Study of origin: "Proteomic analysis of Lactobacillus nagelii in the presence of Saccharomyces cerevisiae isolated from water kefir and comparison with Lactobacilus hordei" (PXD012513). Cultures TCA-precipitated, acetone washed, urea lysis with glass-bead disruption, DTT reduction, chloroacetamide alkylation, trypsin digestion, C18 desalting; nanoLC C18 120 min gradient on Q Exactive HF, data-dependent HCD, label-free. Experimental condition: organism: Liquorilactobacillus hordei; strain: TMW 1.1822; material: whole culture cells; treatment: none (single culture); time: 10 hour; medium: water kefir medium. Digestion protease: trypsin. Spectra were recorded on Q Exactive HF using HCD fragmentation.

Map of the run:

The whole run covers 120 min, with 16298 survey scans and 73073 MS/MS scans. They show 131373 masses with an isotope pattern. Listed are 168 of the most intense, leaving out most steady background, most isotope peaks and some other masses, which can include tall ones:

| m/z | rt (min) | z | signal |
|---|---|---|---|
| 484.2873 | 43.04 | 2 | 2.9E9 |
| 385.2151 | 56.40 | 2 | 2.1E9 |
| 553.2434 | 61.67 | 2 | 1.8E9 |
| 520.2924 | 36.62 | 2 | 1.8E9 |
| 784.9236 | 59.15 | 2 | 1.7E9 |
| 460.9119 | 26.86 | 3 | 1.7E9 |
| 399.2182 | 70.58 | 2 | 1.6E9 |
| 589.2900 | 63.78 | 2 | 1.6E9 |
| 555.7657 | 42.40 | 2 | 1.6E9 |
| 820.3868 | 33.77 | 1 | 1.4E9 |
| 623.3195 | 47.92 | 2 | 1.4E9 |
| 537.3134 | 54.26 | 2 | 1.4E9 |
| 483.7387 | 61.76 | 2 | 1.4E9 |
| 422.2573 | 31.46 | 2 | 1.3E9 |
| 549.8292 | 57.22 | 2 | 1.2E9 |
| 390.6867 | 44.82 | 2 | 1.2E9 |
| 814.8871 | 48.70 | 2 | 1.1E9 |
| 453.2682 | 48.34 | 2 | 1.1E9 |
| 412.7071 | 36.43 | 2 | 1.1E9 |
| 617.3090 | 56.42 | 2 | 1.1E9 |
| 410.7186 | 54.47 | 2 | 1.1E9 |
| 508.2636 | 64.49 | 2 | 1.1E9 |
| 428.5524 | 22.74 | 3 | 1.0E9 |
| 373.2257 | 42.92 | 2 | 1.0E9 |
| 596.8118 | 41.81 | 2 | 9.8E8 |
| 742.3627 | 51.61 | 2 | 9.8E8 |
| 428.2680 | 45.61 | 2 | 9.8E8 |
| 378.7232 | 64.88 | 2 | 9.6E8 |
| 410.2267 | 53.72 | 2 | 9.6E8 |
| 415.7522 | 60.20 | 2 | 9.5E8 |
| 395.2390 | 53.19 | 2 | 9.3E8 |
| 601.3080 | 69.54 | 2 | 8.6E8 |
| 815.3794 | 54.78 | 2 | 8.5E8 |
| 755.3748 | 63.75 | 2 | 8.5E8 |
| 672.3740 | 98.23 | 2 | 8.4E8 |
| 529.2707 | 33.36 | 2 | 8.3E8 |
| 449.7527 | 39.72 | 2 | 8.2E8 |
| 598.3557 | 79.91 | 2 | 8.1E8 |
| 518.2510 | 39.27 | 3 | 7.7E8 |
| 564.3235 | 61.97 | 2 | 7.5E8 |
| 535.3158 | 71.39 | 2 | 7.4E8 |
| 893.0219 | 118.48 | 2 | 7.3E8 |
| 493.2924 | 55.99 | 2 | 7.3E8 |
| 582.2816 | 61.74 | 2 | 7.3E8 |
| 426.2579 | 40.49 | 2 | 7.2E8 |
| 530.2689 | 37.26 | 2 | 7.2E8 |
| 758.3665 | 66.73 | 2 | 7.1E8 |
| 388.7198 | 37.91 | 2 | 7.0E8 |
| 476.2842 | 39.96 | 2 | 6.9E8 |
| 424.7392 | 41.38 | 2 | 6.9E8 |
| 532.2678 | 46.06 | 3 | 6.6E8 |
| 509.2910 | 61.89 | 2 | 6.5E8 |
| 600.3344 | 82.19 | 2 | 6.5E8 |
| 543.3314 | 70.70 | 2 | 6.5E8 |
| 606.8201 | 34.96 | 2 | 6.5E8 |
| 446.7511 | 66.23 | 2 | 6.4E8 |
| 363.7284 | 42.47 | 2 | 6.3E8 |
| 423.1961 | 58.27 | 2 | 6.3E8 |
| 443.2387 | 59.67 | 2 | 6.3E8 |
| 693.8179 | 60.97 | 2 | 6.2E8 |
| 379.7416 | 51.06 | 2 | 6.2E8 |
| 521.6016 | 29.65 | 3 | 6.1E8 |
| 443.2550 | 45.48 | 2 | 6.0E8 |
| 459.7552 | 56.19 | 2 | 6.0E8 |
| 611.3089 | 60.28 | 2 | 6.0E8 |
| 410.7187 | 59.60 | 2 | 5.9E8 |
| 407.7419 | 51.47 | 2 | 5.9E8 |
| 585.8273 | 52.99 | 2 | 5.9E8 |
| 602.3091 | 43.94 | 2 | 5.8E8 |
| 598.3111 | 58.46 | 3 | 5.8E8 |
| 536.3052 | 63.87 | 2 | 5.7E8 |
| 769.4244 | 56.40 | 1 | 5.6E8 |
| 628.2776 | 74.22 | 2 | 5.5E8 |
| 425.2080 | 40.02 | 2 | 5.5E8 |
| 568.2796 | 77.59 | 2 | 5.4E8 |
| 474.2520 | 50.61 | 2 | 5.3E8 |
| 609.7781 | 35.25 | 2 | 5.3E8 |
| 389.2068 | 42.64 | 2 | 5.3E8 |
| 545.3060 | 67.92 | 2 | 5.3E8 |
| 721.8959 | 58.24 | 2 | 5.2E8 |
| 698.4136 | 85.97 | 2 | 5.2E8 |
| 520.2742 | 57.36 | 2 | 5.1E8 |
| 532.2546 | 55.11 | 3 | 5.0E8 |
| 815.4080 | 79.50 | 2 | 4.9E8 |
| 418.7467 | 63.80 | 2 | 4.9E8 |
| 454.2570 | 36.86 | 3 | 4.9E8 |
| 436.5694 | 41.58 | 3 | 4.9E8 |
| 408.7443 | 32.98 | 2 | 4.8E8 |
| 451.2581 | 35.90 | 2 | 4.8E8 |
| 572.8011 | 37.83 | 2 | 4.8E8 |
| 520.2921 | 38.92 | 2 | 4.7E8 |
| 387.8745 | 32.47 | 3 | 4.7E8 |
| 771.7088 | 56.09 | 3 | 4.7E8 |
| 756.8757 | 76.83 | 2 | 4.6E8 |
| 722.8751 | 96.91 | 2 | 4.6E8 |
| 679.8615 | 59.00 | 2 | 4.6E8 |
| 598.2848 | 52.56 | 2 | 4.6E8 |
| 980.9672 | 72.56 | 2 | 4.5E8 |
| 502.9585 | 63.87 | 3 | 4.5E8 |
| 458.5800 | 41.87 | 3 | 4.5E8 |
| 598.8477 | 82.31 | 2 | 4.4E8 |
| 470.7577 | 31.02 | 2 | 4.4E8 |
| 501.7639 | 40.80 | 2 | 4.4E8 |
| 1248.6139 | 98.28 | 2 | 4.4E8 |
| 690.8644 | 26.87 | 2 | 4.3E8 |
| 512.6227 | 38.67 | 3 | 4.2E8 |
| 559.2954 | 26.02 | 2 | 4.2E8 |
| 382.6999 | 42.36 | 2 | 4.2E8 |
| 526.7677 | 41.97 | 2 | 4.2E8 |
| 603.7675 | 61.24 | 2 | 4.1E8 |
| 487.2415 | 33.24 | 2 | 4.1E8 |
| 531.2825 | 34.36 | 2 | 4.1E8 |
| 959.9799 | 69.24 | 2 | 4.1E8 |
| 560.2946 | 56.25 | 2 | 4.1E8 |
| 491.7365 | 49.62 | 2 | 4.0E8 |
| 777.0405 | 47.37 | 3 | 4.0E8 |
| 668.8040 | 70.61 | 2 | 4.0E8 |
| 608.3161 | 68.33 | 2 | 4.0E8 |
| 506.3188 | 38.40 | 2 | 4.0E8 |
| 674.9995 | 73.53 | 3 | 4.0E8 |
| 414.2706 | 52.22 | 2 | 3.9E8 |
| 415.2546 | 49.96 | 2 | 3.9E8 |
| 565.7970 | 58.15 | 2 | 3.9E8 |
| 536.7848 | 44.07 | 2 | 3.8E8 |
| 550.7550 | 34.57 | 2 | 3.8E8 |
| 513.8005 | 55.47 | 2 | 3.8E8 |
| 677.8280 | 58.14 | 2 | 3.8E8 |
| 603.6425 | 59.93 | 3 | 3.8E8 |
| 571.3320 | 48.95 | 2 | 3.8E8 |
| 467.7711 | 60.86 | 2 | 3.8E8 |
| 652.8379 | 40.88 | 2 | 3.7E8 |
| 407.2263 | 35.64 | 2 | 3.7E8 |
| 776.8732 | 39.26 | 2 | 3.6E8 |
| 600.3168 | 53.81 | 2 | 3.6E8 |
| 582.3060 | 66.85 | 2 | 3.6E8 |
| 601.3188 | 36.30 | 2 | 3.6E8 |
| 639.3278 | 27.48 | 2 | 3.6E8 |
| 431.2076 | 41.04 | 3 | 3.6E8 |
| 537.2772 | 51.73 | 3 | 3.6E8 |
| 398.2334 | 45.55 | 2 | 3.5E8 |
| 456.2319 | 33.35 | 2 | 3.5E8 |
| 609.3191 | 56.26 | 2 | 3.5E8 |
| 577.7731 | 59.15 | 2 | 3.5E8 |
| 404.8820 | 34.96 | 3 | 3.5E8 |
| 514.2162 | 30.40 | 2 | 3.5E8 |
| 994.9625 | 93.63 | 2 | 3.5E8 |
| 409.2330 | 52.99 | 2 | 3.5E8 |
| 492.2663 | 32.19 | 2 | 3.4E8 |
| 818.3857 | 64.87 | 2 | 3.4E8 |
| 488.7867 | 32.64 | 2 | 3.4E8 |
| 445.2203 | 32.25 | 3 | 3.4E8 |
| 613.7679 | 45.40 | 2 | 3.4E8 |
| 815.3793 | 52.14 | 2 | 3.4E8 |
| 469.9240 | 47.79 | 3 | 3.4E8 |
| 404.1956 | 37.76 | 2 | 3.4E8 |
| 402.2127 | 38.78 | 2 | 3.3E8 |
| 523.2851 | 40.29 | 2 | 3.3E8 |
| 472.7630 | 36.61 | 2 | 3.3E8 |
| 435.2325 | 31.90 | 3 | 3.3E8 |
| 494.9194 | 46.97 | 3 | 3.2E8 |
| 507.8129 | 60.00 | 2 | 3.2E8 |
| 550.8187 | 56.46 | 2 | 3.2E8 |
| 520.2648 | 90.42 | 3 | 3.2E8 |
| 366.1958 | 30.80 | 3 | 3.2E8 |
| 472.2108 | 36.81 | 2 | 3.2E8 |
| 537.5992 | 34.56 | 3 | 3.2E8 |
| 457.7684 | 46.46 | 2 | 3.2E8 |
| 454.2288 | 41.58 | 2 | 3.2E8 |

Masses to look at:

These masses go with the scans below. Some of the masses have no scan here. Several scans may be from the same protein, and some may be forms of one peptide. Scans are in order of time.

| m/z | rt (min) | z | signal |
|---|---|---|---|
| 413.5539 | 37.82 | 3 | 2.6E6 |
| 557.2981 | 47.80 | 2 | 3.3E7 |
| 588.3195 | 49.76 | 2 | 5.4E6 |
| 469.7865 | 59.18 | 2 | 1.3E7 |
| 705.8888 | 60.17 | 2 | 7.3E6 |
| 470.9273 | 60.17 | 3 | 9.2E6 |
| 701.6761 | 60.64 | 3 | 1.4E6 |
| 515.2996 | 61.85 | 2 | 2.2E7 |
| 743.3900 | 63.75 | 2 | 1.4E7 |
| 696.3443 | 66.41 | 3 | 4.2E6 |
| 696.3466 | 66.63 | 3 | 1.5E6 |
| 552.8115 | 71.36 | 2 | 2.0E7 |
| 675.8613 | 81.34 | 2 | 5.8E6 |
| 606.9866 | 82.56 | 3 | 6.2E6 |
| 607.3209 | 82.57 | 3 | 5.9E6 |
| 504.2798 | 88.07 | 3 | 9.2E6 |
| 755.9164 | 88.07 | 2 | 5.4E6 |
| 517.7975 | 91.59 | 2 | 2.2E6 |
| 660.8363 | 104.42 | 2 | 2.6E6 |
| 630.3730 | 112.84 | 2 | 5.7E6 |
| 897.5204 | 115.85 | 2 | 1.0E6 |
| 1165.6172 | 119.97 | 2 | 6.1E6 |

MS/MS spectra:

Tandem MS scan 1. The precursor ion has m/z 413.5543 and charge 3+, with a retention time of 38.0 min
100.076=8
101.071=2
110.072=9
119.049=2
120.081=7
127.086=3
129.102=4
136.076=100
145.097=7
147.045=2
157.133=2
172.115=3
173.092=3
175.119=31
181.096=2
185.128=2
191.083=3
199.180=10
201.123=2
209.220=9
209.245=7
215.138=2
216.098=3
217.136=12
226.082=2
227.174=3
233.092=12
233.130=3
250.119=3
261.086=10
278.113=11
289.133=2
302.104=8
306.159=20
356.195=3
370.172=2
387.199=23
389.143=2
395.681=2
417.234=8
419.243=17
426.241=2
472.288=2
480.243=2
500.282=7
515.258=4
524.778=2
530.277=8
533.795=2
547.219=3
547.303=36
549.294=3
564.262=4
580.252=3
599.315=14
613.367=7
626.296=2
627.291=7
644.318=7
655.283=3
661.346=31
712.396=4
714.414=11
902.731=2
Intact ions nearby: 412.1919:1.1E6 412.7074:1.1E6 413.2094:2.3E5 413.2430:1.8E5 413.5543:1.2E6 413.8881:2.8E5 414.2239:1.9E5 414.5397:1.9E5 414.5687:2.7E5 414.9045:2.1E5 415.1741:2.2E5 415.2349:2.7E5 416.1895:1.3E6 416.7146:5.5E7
Possible identities:
1. ATNTHTIIPDR | 0.99
Protein: UDP-N-acetylglucosamine 1-carboxyvinyltransferase (murA, A0A3S6QMN6, Liquorilactobacillus hordei)
Fragment ions: 110.072 imm H, 145.097 a2, 173.092 b2, 175.119 y1, 356.195 y9+++, 370.172 b4-H2O, 387.199 y3, 417.234 y7-H2O++, 426.241 y7++, 500.282 y4, 524.778 y9-H2O++, 613.367 y5, 626.296 b6, 714.414 y6

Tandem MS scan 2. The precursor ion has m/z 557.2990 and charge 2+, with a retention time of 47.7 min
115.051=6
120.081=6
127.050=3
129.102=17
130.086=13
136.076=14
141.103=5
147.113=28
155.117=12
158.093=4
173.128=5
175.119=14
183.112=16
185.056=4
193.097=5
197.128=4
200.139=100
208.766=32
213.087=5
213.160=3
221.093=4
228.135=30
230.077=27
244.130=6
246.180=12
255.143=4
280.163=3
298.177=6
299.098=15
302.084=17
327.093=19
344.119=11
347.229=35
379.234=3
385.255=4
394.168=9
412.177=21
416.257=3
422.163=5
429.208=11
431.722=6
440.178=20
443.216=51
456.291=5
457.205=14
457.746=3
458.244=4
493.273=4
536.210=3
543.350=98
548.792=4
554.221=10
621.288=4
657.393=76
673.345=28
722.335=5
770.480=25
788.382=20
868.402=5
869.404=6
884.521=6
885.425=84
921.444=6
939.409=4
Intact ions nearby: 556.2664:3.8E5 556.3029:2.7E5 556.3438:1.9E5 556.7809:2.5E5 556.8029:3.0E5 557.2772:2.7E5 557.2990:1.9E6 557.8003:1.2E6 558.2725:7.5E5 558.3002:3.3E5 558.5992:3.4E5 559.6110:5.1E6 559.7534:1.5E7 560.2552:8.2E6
Possible identities:
1. GGDNLNPVTVK | 0.99
Protein: UDP-N-acetylglucosamine 1-carboxyvinyltransferase (murA, A0A3S6QMN6, Liquorilactobacillus hordei)
Fragment ions: 115.051 b2, 129.102 y1-H2O, 130.086 y1-NH3, 147.113 y1, 230.077 b3, 246.180 y2, 298.177 internal PVT, 327.093 b4-NH3, 344.119 b4, 347.229 y3, 429.208 a5, 440.178 b5-NH3, 457.205 b5, 543.350 y5, 548.792 prec-NH3++, 554.221 b6-NH3, 657.393 y6, 770.480 y7, 884.521 y8

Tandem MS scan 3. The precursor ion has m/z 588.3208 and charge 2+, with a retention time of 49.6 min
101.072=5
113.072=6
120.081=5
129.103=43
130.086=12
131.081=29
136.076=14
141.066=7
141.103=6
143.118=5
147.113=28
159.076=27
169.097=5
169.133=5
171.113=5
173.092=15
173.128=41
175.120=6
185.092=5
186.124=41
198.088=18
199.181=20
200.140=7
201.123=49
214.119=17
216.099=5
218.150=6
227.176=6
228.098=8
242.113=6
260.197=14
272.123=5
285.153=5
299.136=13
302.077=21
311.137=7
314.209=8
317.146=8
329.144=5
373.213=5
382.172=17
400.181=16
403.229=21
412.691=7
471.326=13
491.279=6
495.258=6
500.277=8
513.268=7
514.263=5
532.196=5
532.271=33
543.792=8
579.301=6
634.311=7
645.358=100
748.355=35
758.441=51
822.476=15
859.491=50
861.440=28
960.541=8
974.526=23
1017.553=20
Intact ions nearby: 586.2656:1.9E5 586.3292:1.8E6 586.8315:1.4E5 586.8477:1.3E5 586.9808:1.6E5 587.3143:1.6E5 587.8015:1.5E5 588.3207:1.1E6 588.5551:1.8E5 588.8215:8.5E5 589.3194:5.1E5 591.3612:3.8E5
Possible identities:
1. ASGTTIIENAAK | 0.90
Protein: UDP-N-acetylglucosamine 1-carboxyvinyltransferase (murA, A0A3S6QMN6, Liquorilactobacillus hordei)
Fragment ions: 129.103 y1-H2O, 130.086 y1-NH3, 131.081 a2, 141.066 b2-H2O, 147.113 y1, 159.076 b2, 198.088 b3-H2O, 199.181 internal II-CO, 200.140 y2-H2O, 201.123 y2-NH3, 216.099 b3, 218.150 y2, 227.176 internal II, 299.136 b4-H2O, 317.146 b4, 400.181 b5-H2O, 403.229 y4, 500.277 y10-H2O++, 513.268 b6-H2O, 514.263 y5-H2O, 532.271 y5, 543.792 y11-H2O++, 645.358 y6, 758.441 y7, 859.491 y8, 960.541 y9, 1017.553 y10

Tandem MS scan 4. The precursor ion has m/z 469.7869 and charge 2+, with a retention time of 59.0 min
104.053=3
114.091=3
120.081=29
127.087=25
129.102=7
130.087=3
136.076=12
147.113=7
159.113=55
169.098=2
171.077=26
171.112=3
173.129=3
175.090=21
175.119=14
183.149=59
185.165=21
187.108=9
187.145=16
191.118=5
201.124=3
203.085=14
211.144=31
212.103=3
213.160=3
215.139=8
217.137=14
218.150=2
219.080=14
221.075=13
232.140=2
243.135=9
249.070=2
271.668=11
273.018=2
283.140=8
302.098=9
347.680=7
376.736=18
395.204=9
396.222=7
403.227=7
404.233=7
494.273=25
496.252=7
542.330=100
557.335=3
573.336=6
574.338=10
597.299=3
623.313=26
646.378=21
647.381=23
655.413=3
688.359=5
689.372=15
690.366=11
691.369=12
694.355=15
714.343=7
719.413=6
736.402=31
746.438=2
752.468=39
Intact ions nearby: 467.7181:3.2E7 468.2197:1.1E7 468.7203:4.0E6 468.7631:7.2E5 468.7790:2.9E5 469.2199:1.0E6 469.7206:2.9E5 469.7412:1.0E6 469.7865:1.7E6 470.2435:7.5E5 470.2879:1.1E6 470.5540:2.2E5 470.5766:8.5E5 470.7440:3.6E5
Possible identities:
1. SVPLPGGAIK | 0.90
Protein: UDP-N-acetylglucosamine 1-carboxyvinyltransferase (murA, A0A3S6QMN6, Liquorilactobacillus hordei)
Fragment ions: 129.102 y1-H2O, 130.087 y1-NH3, 147.113 y1, 159.113 a2, 169.098 b2-H2O, 187.108 b2, 212.103 internal PGG, 271.668 y6++, 283.140 internal PGGA, 376.736 y8++, 396.222 internal PGGAI, 542.330 y6, 655.413 y7, 752.468 y8

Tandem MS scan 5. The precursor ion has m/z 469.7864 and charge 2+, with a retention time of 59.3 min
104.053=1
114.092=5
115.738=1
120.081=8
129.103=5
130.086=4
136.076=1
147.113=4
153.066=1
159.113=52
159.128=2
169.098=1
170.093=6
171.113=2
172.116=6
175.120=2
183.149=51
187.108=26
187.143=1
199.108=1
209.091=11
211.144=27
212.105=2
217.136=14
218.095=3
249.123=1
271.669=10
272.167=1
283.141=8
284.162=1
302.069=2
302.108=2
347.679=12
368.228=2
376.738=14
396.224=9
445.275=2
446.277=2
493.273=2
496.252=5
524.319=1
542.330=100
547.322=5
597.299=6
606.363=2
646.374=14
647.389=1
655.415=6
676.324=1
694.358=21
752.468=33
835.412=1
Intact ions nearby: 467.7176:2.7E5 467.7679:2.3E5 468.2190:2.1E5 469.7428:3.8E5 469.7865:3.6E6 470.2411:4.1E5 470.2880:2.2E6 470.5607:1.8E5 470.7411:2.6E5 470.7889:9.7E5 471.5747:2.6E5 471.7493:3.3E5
Same precursor as scan 4 and at about the same time. Shared peaks include scan 4's b2, y1, y6, y6++, y7, y8 and y8++.
Possible identities:
1. SVPLPGGAIK | 0.99
Protein: UDP-N-acetylglucosamine 1-carboxyvinyltransferase (murA, A0A3S6QMN6, Liquorilactobacillus hordei)
Fragment ions: 129.103 y1-H2O, 130.086 y1-NH3, 147.113 y1, 159.113 a2, 169.098 b2-H2O, 183.149 internal PL-CO, 187.108 b2, 211.144 internal PL, 212.105 internal PGG, 271.669 y6++, 283.141 internal PGGA, 284.162 b3, 368.228 y8-NH3++, 376.738 y8++, 396.224 internal PGGAI, 445.275 y5, 542.330 y6, 655.415 y7, 752.468 y8

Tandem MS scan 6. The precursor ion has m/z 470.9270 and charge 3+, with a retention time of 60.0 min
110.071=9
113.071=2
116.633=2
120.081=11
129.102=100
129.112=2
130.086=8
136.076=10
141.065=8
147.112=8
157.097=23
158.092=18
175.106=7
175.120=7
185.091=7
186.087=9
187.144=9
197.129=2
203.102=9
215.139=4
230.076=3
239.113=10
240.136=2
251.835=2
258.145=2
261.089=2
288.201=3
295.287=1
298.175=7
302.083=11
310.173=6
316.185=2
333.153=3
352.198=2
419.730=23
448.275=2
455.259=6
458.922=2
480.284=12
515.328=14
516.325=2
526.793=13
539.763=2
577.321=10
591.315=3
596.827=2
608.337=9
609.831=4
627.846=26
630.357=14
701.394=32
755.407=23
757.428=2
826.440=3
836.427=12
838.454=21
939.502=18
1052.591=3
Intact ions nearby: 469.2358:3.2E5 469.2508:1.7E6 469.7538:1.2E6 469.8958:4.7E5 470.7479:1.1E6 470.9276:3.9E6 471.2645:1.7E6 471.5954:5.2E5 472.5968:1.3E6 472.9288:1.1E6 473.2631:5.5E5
Possible identities:
1. GVTTITHADNILR | 0.99
Protein: UDP-N-acetylglucosamine 1-carboxyvinyltransferase (murA, A0A3S6QMN6, Liquorilactobacillus hordei)
Fragment ions: 110.071 imm H, 129.102 a2, 157.097 b2, 158.092 y1-NH3, 175.106 internal TT-CO, 175.120 y1, 185.091 internal TT-H2O, 187.144 internal TI-CO, 197.129 internal TI-H2O, 203.102 internal TT, 215.139 internal TI, 230.076 internal DN, 239.113 internal TH, 240.136 b3-H2O, 258.145 b3, 288.201 y2, 298.175 internal TTI-H2O, 316.185 internal TTI, 352.198 internal ITH, 419.730 y7++, 515.328 y4, 526.793 y9++, 577.321 y10++, 609.831 b12-H2O++, 627.846 y11++, 630.357 y5, 701.394 y6, 838.454 y7, 939.502 y8, 1052.591 y9

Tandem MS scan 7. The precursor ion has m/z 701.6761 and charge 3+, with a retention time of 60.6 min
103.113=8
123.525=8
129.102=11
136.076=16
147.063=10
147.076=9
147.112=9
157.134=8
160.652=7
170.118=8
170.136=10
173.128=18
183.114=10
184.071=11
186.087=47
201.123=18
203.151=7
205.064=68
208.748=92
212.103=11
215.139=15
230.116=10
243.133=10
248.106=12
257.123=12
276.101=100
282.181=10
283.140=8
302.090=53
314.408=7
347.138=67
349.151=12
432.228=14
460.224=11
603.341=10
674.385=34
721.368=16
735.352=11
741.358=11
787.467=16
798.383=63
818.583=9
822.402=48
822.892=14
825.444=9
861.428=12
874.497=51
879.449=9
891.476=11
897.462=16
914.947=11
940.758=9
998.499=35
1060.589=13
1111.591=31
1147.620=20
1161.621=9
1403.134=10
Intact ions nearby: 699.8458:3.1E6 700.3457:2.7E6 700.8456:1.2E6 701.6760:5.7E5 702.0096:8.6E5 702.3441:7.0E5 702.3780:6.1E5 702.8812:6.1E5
Possible identities:
1. M[Oxidation]GAAISSSDGVITVGHSDNLR | 0.90
Protein: UDP-N-acetylglucosamine 1-carboxyvinyltransferase (murA, A0A3S6QMN6, Liquorilactobacillus hordei)
Fragment ions: 205.064 b2, 212.103 b3-CH4SO, 248.106 a3, 276.101 b3, 283.140 b4-CH4SO, 347.138 b4, 432.228 a5, 460.224 b5, 741.358 y6, 798.383 y7, 822.402 y16++, 879.449 y8-H2O, 897.462 y8, 998.499 y9, 1111.591 y10
Likely interfering peptide: ANASSVSIAASNLAK [z=2] - 147.112 y1, 186.087 b2, 257.123 b3, 674.385 y7, 787.467 y8, 874.497 y9

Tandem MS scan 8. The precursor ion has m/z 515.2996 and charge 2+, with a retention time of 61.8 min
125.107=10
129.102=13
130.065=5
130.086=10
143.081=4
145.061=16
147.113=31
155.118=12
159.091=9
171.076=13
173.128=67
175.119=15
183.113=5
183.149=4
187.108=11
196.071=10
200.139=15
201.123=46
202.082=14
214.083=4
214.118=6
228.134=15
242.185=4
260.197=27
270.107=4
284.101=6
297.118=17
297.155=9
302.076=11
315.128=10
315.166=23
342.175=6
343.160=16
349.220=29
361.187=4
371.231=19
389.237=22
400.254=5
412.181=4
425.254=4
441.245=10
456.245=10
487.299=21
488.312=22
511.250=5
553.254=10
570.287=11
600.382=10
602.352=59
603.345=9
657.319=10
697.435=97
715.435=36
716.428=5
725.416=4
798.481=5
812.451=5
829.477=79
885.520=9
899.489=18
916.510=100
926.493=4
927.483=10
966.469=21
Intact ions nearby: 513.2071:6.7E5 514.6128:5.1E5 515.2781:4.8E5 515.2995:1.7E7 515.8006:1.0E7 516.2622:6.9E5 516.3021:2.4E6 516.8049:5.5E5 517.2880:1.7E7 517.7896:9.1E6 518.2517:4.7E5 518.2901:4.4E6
Possible identities:
1. LSNLNVEIK | 0.99
Protein: UDP-N-acetylglucosamine 1-carboxyvinyltransferase (murA, A0A3S6QMN6, Liquorilactobacillus hordei)
Fragment ions: 129.102 y1-H2O, 130.086 y1-NH3, 147.113 y1, 173.128 a2, 183.113 b2-H2O, 200.139 internal NL-CO, 201.123 b2, 202.082 internal SN, 214.118 internal NV, 228.134 internal NL, 242.185 y2-H2O, 260.197 y2, 297.155 b3-H2O, 315.166 b3, 342.175 internal NLN, 343.160 internal NVE, 349.220 y6-H2O++, 371.231 y3-H2O, 389.237 y3, 441.245 internal NLNV, 456.245 internal LNVE, 488.312 y4, 602.352 y5, 715.435 y6, 812.451 y7-NH3, 829.477 y7, 899.489 y8-NH3, 916.510 y8

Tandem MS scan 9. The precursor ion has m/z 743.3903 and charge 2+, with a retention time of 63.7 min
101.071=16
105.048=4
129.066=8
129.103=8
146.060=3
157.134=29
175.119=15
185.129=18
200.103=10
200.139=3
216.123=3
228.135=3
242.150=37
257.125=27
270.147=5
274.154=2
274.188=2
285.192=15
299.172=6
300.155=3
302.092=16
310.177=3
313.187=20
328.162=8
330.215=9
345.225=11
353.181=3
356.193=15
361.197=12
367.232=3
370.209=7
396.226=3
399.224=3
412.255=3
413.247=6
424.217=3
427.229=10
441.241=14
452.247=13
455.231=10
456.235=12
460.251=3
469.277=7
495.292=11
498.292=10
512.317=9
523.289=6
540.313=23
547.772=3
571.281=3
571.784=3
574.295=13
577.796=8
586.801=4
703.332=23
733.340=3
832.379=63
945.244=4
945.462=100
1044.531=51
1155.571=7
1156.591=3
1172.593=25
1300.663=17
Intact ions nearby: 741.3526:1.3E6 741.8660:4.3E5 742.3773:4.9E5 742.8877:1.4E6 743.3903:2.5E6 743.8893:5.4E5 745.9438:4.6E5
Possible identities:
1. ALGAQVIEENDAVR with an M+1 precursor | 0.99
Protein: UDP-N-acetylglucosamine 1-carboxyvinyltransferase (murA, A0A3S6QMN6, Liquorilactobacillus hordei)
Fragment ions: 101.071 imm Q, 129.066 internal GA, 157.134 a2, 175.119 y1, 185.129 b2, 200.103 internal AQ, 200.139 internal QV-CO, 228.135 internal QV, 242.150 b3, 257.125 internal GAQ, 274.188 y2, 285.192 a4, 299.172 internal AQV, 313.187 b4, 345.225 y3, 356.193 internal GAQV, 370.209 internal LGAQ, 412.255 internal AQVI, 424.217 b5-NH3, 441.241 b5, 460.251 y4, 512.317 a6, 523.289 b6-NH3, 540.313 b6, 574.295 y5, 577.796 y10-H2O++, 586.801 y10++, 703.332 y6, 832.379 y7, 945.462 y8, 1044.531 y9, 1155.571 y10-NH3, 1172.593 y10

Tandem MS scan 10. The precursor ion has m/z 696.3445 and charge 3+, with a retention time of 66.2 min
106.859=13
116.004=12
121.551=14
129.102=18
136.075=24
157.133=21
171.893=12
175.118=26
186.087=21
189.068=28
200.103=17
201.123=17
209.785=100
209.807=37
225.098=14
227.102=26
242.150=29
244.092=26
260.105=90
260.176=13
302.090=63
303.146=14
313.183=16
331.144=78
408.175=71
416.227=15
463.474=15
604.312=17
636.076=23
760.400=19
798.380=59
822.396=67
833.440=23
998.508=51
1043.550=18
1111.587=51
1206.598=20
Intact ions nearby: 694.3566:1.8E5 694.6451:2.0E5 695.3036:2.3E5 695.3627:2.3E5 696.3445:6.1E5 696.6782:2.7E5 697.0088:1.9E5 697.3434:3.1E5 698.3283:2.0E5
Relative to scan 7, the neutral mass is about 15.99 Da lighter. Recurring here: scan 7's y7, y9, y10 and y16++. Moved by the same mass: that scan's b2 to 189.068, b3 to 260.105, b4 to 331.144.
Possible identities:
1. MGAAISSSDGVITVGHSDNLR | 0.90
Protein: UDP-N-acetylglucosamine 1-carboxyvinyltransferase (murA, A0A3S6QMN6, Liquorilactobacillus hordei)
Fragment ions: 175.118 y1, 189.068 b2, 200.103 internal GAA, 260.105 b3, 303.146 a4, 331.144 b4, 604.312 y5, 798.380 y7, 822.396 y16++, 998.508 y9, 1111.587 y10

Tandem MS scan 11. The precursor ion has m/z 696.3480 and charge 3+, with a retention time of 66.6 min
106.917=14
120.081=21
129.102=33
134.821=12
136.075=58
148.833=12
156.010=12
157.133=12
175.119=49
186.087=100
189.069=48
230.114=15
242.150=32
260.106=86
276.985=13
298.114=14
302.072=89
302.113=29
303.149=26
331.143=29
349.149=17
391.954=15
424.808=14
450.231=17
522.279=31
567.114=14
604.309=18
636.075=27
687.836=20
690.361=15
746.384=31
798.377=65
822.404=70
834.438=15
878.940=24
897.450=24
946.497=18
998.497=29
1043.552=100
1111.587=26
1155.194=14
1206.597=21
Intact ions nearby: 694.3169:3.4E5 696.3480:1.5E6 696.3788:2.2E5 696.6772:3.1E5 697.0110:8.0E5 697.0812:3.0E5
Same precursor as scan 10 and at about the same time. Shared peaks include that scan's b3, b4, y1, y5, y7, y9, y10 and y16++.
Possible identities:
1. MGAAISSSDGVITVGHSDNLR | 0.90
Protein: UDP-N-acetylglucosamine 1-carboxyvinyltransferase (murA, A0A3S6QMN6, Liquorilactobacillus hordei)
Fragment ions: 175.119 y1, 189.069 b2, 260.106 b3, 303.149 a4, 331.143 b4, 604.309 y5, 798.377 y7, 822.404 y16++, 878.940 y17++, 897.450 y8, 998.497 y9, 1111.587 y10

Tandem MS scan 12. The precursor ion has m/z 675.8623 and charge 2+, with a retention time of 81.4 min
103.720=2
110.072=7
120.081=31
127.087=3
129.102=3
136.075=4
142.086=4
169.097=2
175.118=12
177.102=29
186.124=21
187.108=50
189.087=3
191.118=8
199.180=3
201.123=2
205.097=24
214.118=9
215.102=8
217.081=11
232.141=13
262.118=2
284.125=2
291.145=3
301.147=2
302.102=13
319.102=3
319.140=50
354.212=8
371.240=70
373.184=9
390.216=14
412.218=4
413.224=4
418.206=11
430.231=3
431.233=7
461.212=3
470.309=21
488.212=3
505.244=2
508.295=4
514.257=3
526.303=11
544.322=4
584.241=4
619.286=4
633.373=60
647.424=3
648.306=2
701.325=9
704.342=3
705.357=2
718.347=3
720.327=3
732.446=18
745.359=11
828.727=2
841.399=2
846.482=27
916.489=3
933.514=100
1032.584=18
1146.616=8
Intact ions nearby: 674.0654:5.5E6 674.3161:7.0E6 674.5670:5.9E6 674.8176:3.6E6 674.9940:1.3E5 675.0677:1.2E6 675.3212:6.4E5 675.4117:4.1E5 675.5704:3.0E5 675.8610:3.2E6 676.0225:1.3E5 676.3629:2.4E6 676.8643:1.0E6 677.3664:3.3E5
Possible identities:
1. GFNVSNVYVPVR | 0.99
Protein: Rod shape-determining protein RodA (BSQ49_06995, A0A3Q8CM31, Liquorilactobacillus hordei)
Fragment ions: 120.081 imm F, 136.075 imm Y, 169.097 internal VS-H2O, 175.118 y1, 177.102 a2, 186.124 internal NV-CO, 187.108 internal VS, 205.097 b2, 214.118 internal NV, 262.118 internal FN, 291.145 a3, 319.140 b3, 354.212 y3-NH3, 371.240 y3, 390.216 a4, 418.206 b4, 470.309 y4, 488.212 b5-NH3, 505.244 b5, 619.286 b6, 633.373 y5, 701.325 b7-NH3, 718.347 b7, 732.446 y6, 846.482 y7, 916.489 y8-NH3, 933.514 y8, 1032.584 y9, 1146.616 y10

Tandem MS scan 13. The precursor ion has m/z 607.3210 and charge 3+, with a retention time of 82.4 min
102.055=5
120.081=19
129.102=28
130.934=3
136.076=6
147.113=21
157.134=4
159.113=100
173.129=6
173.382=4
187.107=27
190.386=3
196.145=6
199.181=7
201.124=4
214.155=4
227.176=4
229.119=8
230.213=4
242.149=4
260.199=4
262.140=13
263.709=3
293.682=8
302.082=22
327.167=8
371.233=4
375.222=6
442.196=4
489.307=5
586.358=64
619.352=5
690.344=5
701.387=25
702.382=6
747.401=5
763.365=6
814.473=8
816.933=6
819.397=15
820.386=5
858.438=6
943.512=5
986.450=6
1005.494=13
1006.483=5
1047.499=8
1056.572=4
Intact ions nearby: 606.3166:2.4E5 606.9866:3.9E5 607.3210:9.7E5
Possible identities:
1. SVFDKGELEIDPTQIK with an M+1 precursor | 0.99
Protein: UDP-N-acetylglucosamine 1-carboxyvinyltransferase (murA, A0A3S6QMN6, Liquorilactobacillus hordei)
Fragment ions: 102.055 imm E, 120.081 imm F, 129.102 y1-H2O, 147.113 y1, 159.113 a2, 187.107 b2, 201.124 internal ID-CO, 214.155 internal QI-CO, 229.119 internal ID, 242.149 internal QI, 260.199 y2, 293.682 y5++, 327.167 internal PTQ, 371.233 y3-NH3, 442.196 internal DPTQ, 489.307 y4, 586.358 y5, 701.387 y6, 763.365 b7, 814.473 y7, 816.933 y14++, 858.438 b8-H2O, 943.512 y8, 1005.494 b9

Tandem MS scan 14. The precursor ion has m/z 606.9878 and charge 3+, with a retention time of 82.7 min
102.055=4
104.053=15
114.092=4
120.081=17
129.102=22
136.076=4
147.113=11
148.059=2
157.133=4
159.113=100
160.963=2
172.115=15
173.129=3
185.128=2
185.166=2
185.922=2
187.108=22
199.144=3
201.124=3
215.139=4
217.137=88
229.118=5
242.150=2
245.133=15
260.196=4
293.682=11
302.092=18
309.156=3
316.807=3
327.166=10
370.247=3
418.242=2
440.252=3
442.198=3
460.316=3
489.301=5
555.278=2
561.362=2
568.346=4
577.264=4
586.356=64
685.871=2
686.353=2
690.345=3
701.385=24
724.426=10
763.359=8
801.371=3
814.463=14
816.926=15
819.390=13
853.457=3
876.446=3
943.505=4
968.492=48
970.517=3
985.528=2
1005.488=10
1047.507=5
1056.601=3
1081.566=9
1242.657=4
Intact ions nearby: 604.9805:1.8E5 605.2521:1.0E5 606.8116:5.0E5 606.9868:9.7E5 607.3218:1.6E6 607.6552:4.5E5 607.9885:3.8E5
Possible identities:
1. SVFDKGELEIDPTQIK | 0.99
Protein: UDP-N-acetylglucosamine 1-carboxyvinyltransferase (murA, A0A3S6QMN6, Liquorilactobacillus hordei)
Fragment ions: 102.055 imm E, 120.081 imm F, 129.102 y1-H2O, 147.113 y1, 159.113 a2, 187.108 b2, 201.124 internal ID-CO, 229.118 internal ID, 242.150 internal QI, 260.196 y2, 293.682 y5++, 309.156 b6-NH3++, 327.166 internal PTQ, 370.247 y3-H2O, 440.252 internal PTQI, 489.301 y4, 568.346 y5-H2O, 586.356 y5, 685.871 y12++, 701.385 y6, 763.359 b7, 814.463 y7, 816.926 y14++, 876.446 b8, 943.505 y8, 1005.488 b9, 1056.601 y9, 1242.657 y11
Likely interfering peptide: MIDEYTSLLK [z=2] - 245.133 b2, 460.316 y4, 561.362 y5, 724.426 y6, 968.492 y8

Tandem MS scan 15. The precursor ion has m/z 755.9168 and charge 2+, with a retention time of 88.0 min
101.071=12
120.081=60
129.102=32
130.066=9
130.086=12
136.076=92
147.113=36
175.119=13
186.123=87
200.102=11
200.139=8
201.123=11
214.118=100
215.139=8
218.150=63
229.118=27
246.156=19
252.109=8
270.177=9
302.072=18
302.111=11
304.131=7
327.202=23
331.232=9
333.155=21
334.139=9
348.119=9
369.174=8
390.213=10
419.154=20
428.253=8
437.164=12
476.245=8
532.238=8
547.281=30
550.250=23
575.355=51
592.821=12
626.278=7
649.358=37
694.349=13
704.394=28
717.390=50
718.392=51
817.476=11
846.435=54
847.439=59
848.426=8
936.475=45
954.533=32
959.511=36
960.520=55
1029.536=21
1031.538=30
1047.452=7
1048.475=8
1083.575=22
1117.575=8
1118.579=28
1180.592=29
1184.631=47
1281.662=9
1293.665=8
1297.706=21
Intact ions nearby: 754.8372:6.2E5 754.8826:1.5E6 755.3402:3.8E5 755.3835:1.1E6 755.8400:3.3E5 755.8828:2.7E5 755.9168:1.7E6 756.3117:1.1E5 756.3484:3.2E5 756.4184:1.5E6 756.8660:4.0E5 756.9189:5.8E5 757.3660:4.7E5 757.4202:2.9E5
Possible identities:
1. NVITEHLEPFIAK | 0.99
Protein: UDP-N-acetylglucosamine 1-carboxyvinyltransferase (murA, A0A3S6QMN6, Liquorilactobacillus hordei)
Fragment ions: 120.081 imm F, 129.102 y1-H2O, 130.086 y1-NH3, 147.113 y1, 186.123 a2, 200.139 y2-H2O, 201.123 y2-NH3, 214.118 b2, 215.139 internal IT, 218.150 y2, 327.202 b3, 331.232 y3, 428.253 b4, 575.355 y5, 592.821 y10++, 649.358 y11++, 694.349 b6, 704.394 y6, 817.476 y7, 936.475 b8, 954.533 y8, 1083.575 y9, 1180.592 b10, 1184.631 y10, 1293.665 b11, 1297.706 y11
Likely interfering peptide: IDYSAIEGIATEAR [z=2] - 175.119 y1, 229.118 b2, 246.156 y2, 476.245 y4, 547.281 y5, 550.250 b5, 717.390 y7, 959.511 y9, 1117.575 y11

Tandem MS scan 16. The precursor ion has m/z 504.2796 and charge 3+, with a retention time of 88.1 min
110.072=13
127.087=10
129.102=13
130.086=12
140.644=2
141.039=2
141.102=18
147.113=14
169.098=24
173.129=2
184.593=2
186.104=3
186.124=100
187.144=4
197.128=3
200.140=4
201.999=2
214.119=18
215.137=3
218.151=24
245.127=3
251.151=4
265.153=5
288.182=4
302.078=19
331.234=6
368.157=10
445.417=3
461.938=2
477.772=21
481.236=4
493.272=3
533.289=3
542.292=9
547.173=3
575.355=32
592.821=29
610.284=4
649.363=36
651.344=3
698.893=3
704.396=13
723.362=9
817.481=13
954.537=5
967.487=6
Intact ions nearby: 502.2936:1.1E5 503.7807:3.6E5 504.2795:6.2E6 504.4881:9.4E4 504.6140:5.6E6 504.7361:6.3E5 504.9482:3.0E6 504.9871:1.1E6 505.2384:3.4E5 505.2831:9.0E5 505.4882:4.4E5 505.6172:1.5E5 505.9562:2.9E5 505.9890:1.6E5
Same neutral mass as scan 15, at another charge and at about the same time. Shared peaks include that scan's y2, y3, y5, y6, y7, y8, y10++ and y11++.
Possible identities:
1. NVITEHLEPFIAK | 0.99
Protein: UDP-N-acetylglucosamine 1-carboxyvinyltransferase (murA, A0A3S6QMN6, Liquorilactobacillus hordei)
Fragment ions: 110.072 imm H, 129.102 y1-H2O, 130.086 y1-NH3, 147.113 y1, 186.124 a2, 187.144 internal IT-CO, 197.128 internal IT-H2O, 200.140 y2-H2O, 214.119 b2, 215.137 internal IT, 218.151 y2, 245.127 internal PF, 251.151 internal HL, 288.182 y5++, 331.234 y3, 368.157 internal TEH, 477.772 y8++, 533.289 y9-H2O++, 542.292 y9++, 575.355 y5, 592.821 y10++, 649.363 y11++, 698.893 y12++, 704.396 y6, 817.481 y7, 954.537 y8

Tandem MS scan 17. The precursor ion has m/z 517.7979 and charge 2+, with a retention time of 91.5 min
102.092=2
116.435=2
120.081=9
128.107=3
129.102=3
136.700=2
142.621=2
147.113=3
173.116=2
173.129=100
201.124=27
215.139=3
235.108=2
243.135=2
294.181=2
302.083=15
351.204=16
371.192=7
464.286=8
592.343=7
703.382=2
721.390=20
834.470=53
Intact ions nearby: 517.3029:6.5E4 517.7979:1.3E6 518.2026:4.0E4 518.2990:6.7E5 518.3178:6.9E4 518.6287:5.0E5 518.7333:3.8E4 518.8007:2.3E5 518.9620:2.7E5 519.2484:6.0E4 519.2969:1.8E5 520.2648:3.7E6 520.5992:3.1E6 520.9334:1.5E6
Possible identities:
1. SILEQIGFK | 0.99
Protein: Rod shape-determining protein RodA (BSQ49_06995, A0A3Q8CM31, Liquorilactobacillus hordei)
Fragment ions: 120.081 imm F, 129.102 y1-H2O, 147.113 y1, 173.129 a2, 201.124 b2, 215.139 internal LE-CO, 243.135 internal LE, 294.181 y2, 351.204 y3, 371.192 internal LEQ, 464.286 y4, 592.343 y5, 703.382 y6-H2O, 721.390 y6, 834.470 y7

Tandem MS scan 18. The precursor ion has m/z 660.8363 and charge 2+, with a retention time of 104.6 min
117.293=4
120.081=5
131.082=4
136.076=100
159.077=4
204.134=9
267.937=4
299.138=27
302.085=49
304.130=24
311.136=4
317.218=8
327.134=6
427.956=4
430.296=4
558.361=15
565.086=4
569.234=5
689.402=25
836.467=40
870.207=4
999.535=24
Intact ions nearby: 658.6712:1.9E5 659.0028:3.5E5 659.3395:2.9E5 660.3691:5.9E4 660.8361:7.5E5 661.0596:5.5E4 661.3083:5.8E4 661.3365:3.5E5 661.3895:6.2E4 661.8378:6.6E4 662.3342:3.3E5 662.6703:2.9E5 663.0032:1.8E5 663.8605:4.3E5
Possible identities:
1. ASYYFMGALLGK | 0.99
Protein: UDP-N-acetylglucosamine 1-carboxyvinyltransferase (murA, A0A3S6QMN6, Liquorilactobacillus hordei)
Fragment ions: 120.081 imm F, 131.082 a2, 136.076 imm Y, 159.077 b2, 204.134 y2, 299.138 internal YY-CO, 304.130 b3-H2O, 311.136 internal YF, 317.218 y3, 327.134 internal YY, 558.361 y6, 689.402 y7, 836.467 y8, 999.535 y9

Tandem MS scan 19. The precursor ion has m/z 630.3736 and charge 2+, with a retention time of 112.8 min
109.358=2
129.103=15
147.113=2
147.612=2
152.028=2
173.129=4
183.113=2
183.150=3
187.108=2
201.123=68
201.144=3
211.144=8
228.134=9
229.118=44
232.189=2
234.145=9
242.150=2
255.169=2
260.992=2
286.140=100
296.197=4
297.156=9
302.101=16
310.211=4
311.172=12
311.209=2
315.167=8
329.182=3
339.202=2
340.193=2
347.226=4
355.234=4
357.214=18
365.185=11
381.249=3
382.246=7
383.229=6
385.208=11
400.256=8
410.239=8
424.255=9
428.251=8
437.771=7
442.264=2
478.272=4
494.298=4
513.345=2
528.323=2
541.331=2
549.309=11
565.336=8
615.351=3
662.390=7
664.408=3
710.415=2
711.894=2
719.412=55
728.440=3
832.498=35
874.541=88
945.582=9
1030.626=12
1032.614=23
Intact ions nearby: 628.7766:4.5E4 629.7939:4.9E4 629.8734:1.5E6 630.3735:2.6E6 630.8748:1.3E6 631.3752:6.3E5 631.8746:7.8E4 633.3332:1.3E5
Possible identities:
1. AGVSLLGLALMSK | 0.99
Protein: UDP-N-acetylglucosamine 1-carboxyvinyltransferase (murA, A0A3S6QMN6, Liquorilactobacillus hordei)
Fragment ions: 129.103 y1-H2O, 147.113 y1, 228.134 b3, 234.145 y2, 242.150 internal GLA, 297.156 b4-H2O, 315.167 b4, 355.234 internal LGLA, 357.214 internal GVSL, 365.185 y3, 400.256 a5, 410.239 b5-H2O, 428.251 b5, 478.272 y4, 541.331 b6, 549.309 y5, 662.390 y6, 719.412 y7, 832.498 y8, 945.582 y9, 1032.614 y10

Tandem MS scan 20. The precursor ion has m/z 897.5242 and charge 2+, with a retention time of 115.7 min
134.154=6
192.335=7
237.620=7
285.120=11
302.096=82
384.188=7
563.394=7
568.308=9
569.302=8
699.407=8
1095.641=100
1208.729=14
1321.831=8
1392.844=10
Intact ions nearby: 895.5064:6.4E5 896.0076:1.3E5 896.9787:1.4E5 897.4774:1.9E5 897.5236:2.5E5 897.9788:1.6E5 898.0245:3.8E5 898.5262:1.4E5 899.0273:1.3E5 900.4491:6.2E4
Possible identities:
1. NSTVALIPAAILADTPVK | 0.60
Protein: UDP-N-acetylglucosamine 1-carboxyvinyltransferase (murA, A0A3S6QMN6, Liquorilactobacillus hordei), if the peptide is right
Fragment ions: 285.120 b3-H2O, 384.188 b4-H2O, 568.308 b6-H2O, 569.302 b6-NH3, 699.407 b7, 1095.641 y11, 1208.729 y12, 1321.831 y13, 1392.844 y14

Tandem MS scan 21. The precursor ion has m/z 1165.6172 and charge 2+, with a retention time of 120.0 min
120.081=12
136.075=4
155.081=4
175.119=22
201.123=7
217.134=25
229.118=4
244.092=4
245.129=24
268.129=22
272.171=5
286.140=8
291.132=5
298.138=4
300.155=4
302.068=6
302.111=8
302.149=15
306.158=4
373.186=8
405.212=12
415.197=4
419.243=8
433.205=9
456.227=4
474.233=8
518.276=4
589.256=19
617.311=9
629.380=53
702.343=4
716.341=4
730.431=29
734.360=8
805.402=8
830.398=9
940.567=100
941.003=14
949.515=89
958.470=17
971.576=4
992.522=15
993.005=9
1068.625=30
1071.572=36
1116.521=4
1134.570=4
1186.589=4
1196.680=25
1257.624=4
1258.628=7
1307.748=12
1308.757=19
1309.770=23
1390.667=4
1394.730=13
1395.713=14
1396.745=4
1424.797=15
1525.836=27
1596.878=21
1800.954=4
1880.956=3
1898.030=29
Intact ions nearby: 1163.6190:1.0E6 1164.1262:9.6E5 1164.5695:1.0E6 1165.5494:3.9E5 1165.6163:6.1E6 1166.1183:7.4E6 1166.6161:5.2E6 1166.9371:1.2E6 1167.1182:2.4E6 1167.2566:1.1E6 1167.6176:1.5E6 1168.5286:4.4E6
Possible identities:
1. TSPFPGFATDLQQPITPLLMR | 0.99
Protein: UDP-N-acetylglucosamine 1-carboxyvinyltransferase (murA, A0A3S6QMN6, Liquorilactobacillus hordei)
Fragment ions: 120.081 imm F, 155.081 internal PG, 175.119 y1, 201.123 internal DL-CO, 217.134 internal PF-CO, 229.118 internal DL, 245.129 internal PF, 268.129 b3-H2O, 286.140 b3, 302.149 internal FPG, 306.158 y2, 373.186 internal PGFA, 405.212 a4, 415.197 b4-H2O, 419.243 y3, 433.205 b4, 474.233 internal PGFAT, 617.311 internal PFPGFA, 629.380 y5, 716.341 b7-H2O, 730.431 y6, 734.360 b7, 940.567 y8, 941.003 y17-NH3++, 949.515 y17++, 1068.625 y9, 1071.572 y19++, 1116.521 b11-H2O, 1196.680 y10, 1309.770 y11, 1390.667 b13, 1424.797 y12, 1525.836 y13, 1596.878 y14, 1800.954 y16, 1898.030 y17

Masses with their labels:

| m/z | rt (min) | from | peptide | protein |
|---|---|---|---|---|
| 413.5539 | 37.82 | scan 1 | ATNTHTIIPDR | murA |
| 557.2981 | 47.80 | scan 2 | GGDNLNPVTVK | murA |
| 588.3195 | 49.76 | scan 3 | ASGTTIIENAAK | murA |
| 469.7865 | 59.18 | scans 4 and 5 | SVPLPGGAIK | murA |
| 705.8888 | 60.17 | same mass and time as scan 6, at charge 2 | GVTTITHADNILR | murA |
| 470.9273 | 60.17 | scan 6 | GVTTITHADNILR | murA |
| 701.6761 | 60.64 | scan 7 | M[Oxidation]GAAISSSDGVITVGHSDNLR | murA |
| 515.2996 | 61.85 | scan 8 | LSNLNVEIK | murA |
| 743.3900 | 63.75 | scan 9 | ALGAQVIEENDAVR with an M+1 precursor | murA |
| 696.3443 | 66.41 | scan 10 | MGAAISSSDGVITVGHSDNLR | murA |
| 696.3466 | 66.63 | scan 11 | MGAAISSSDGVITVGHSDNLR | murA |
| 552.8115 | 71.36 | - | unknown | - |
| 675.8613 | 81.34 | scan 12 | GFNVSNVYVPVR | Rod shape-determining protein RodA (A0A3Q8CM31) |
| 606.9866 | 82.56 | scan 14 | SVFDKGELEIDPTQIK | murA |
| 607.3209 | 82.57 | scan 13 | SVFDKGELEIDPTQIK with an M+1 precursor | murA |
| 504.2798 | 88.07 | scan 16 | NVITEHLEPFIAK | murA |
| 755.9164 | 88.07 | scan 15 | NVITEHLEPFIAK | murA |
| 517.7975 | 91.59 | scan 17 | SILEQIGFK | Rod shape-determining protein RodA (A0A3Q8CM31) |
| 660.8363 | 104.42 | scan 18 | ASYYFMGALLGK | murA |
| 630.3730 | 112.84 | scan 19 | AGVSLLGLALMSK | murA |
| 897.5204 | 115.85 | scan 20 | NSTVALIPAAILADTPVK (uncertain) | murA, if the peptide is right |
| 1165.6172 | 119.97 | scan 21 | TSPFPGFATDLQQPITPLLMR | murA |

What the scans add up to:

- Scans 1, 2, 3, 4, 5, 6, 7, 8, 9, 10, 11, 13, 14, 15, 16, 18, 19 and 21: 13 peptides of UDP-N-acetylglucosamine 1-carboxyvinyltransferase (murA, A0A3S6QMN6, Liquorilactobacillus hordei). These scans cover residues 64-89, 93-104, 132-145, 178-189, 225-235, 256-268, 287-318, 343-363, 374-399 and 408-416 of its 425 residues. Scan 20 may belong here too.
- Scans 12 and 17: 2 peptides of Rod shape-determining protein RodA (BSQ49_06995, A0A3Q8CM31, Liquorilactobacillus hordei). These scans cover residues 224-232 and 272-283 of its 399 residues.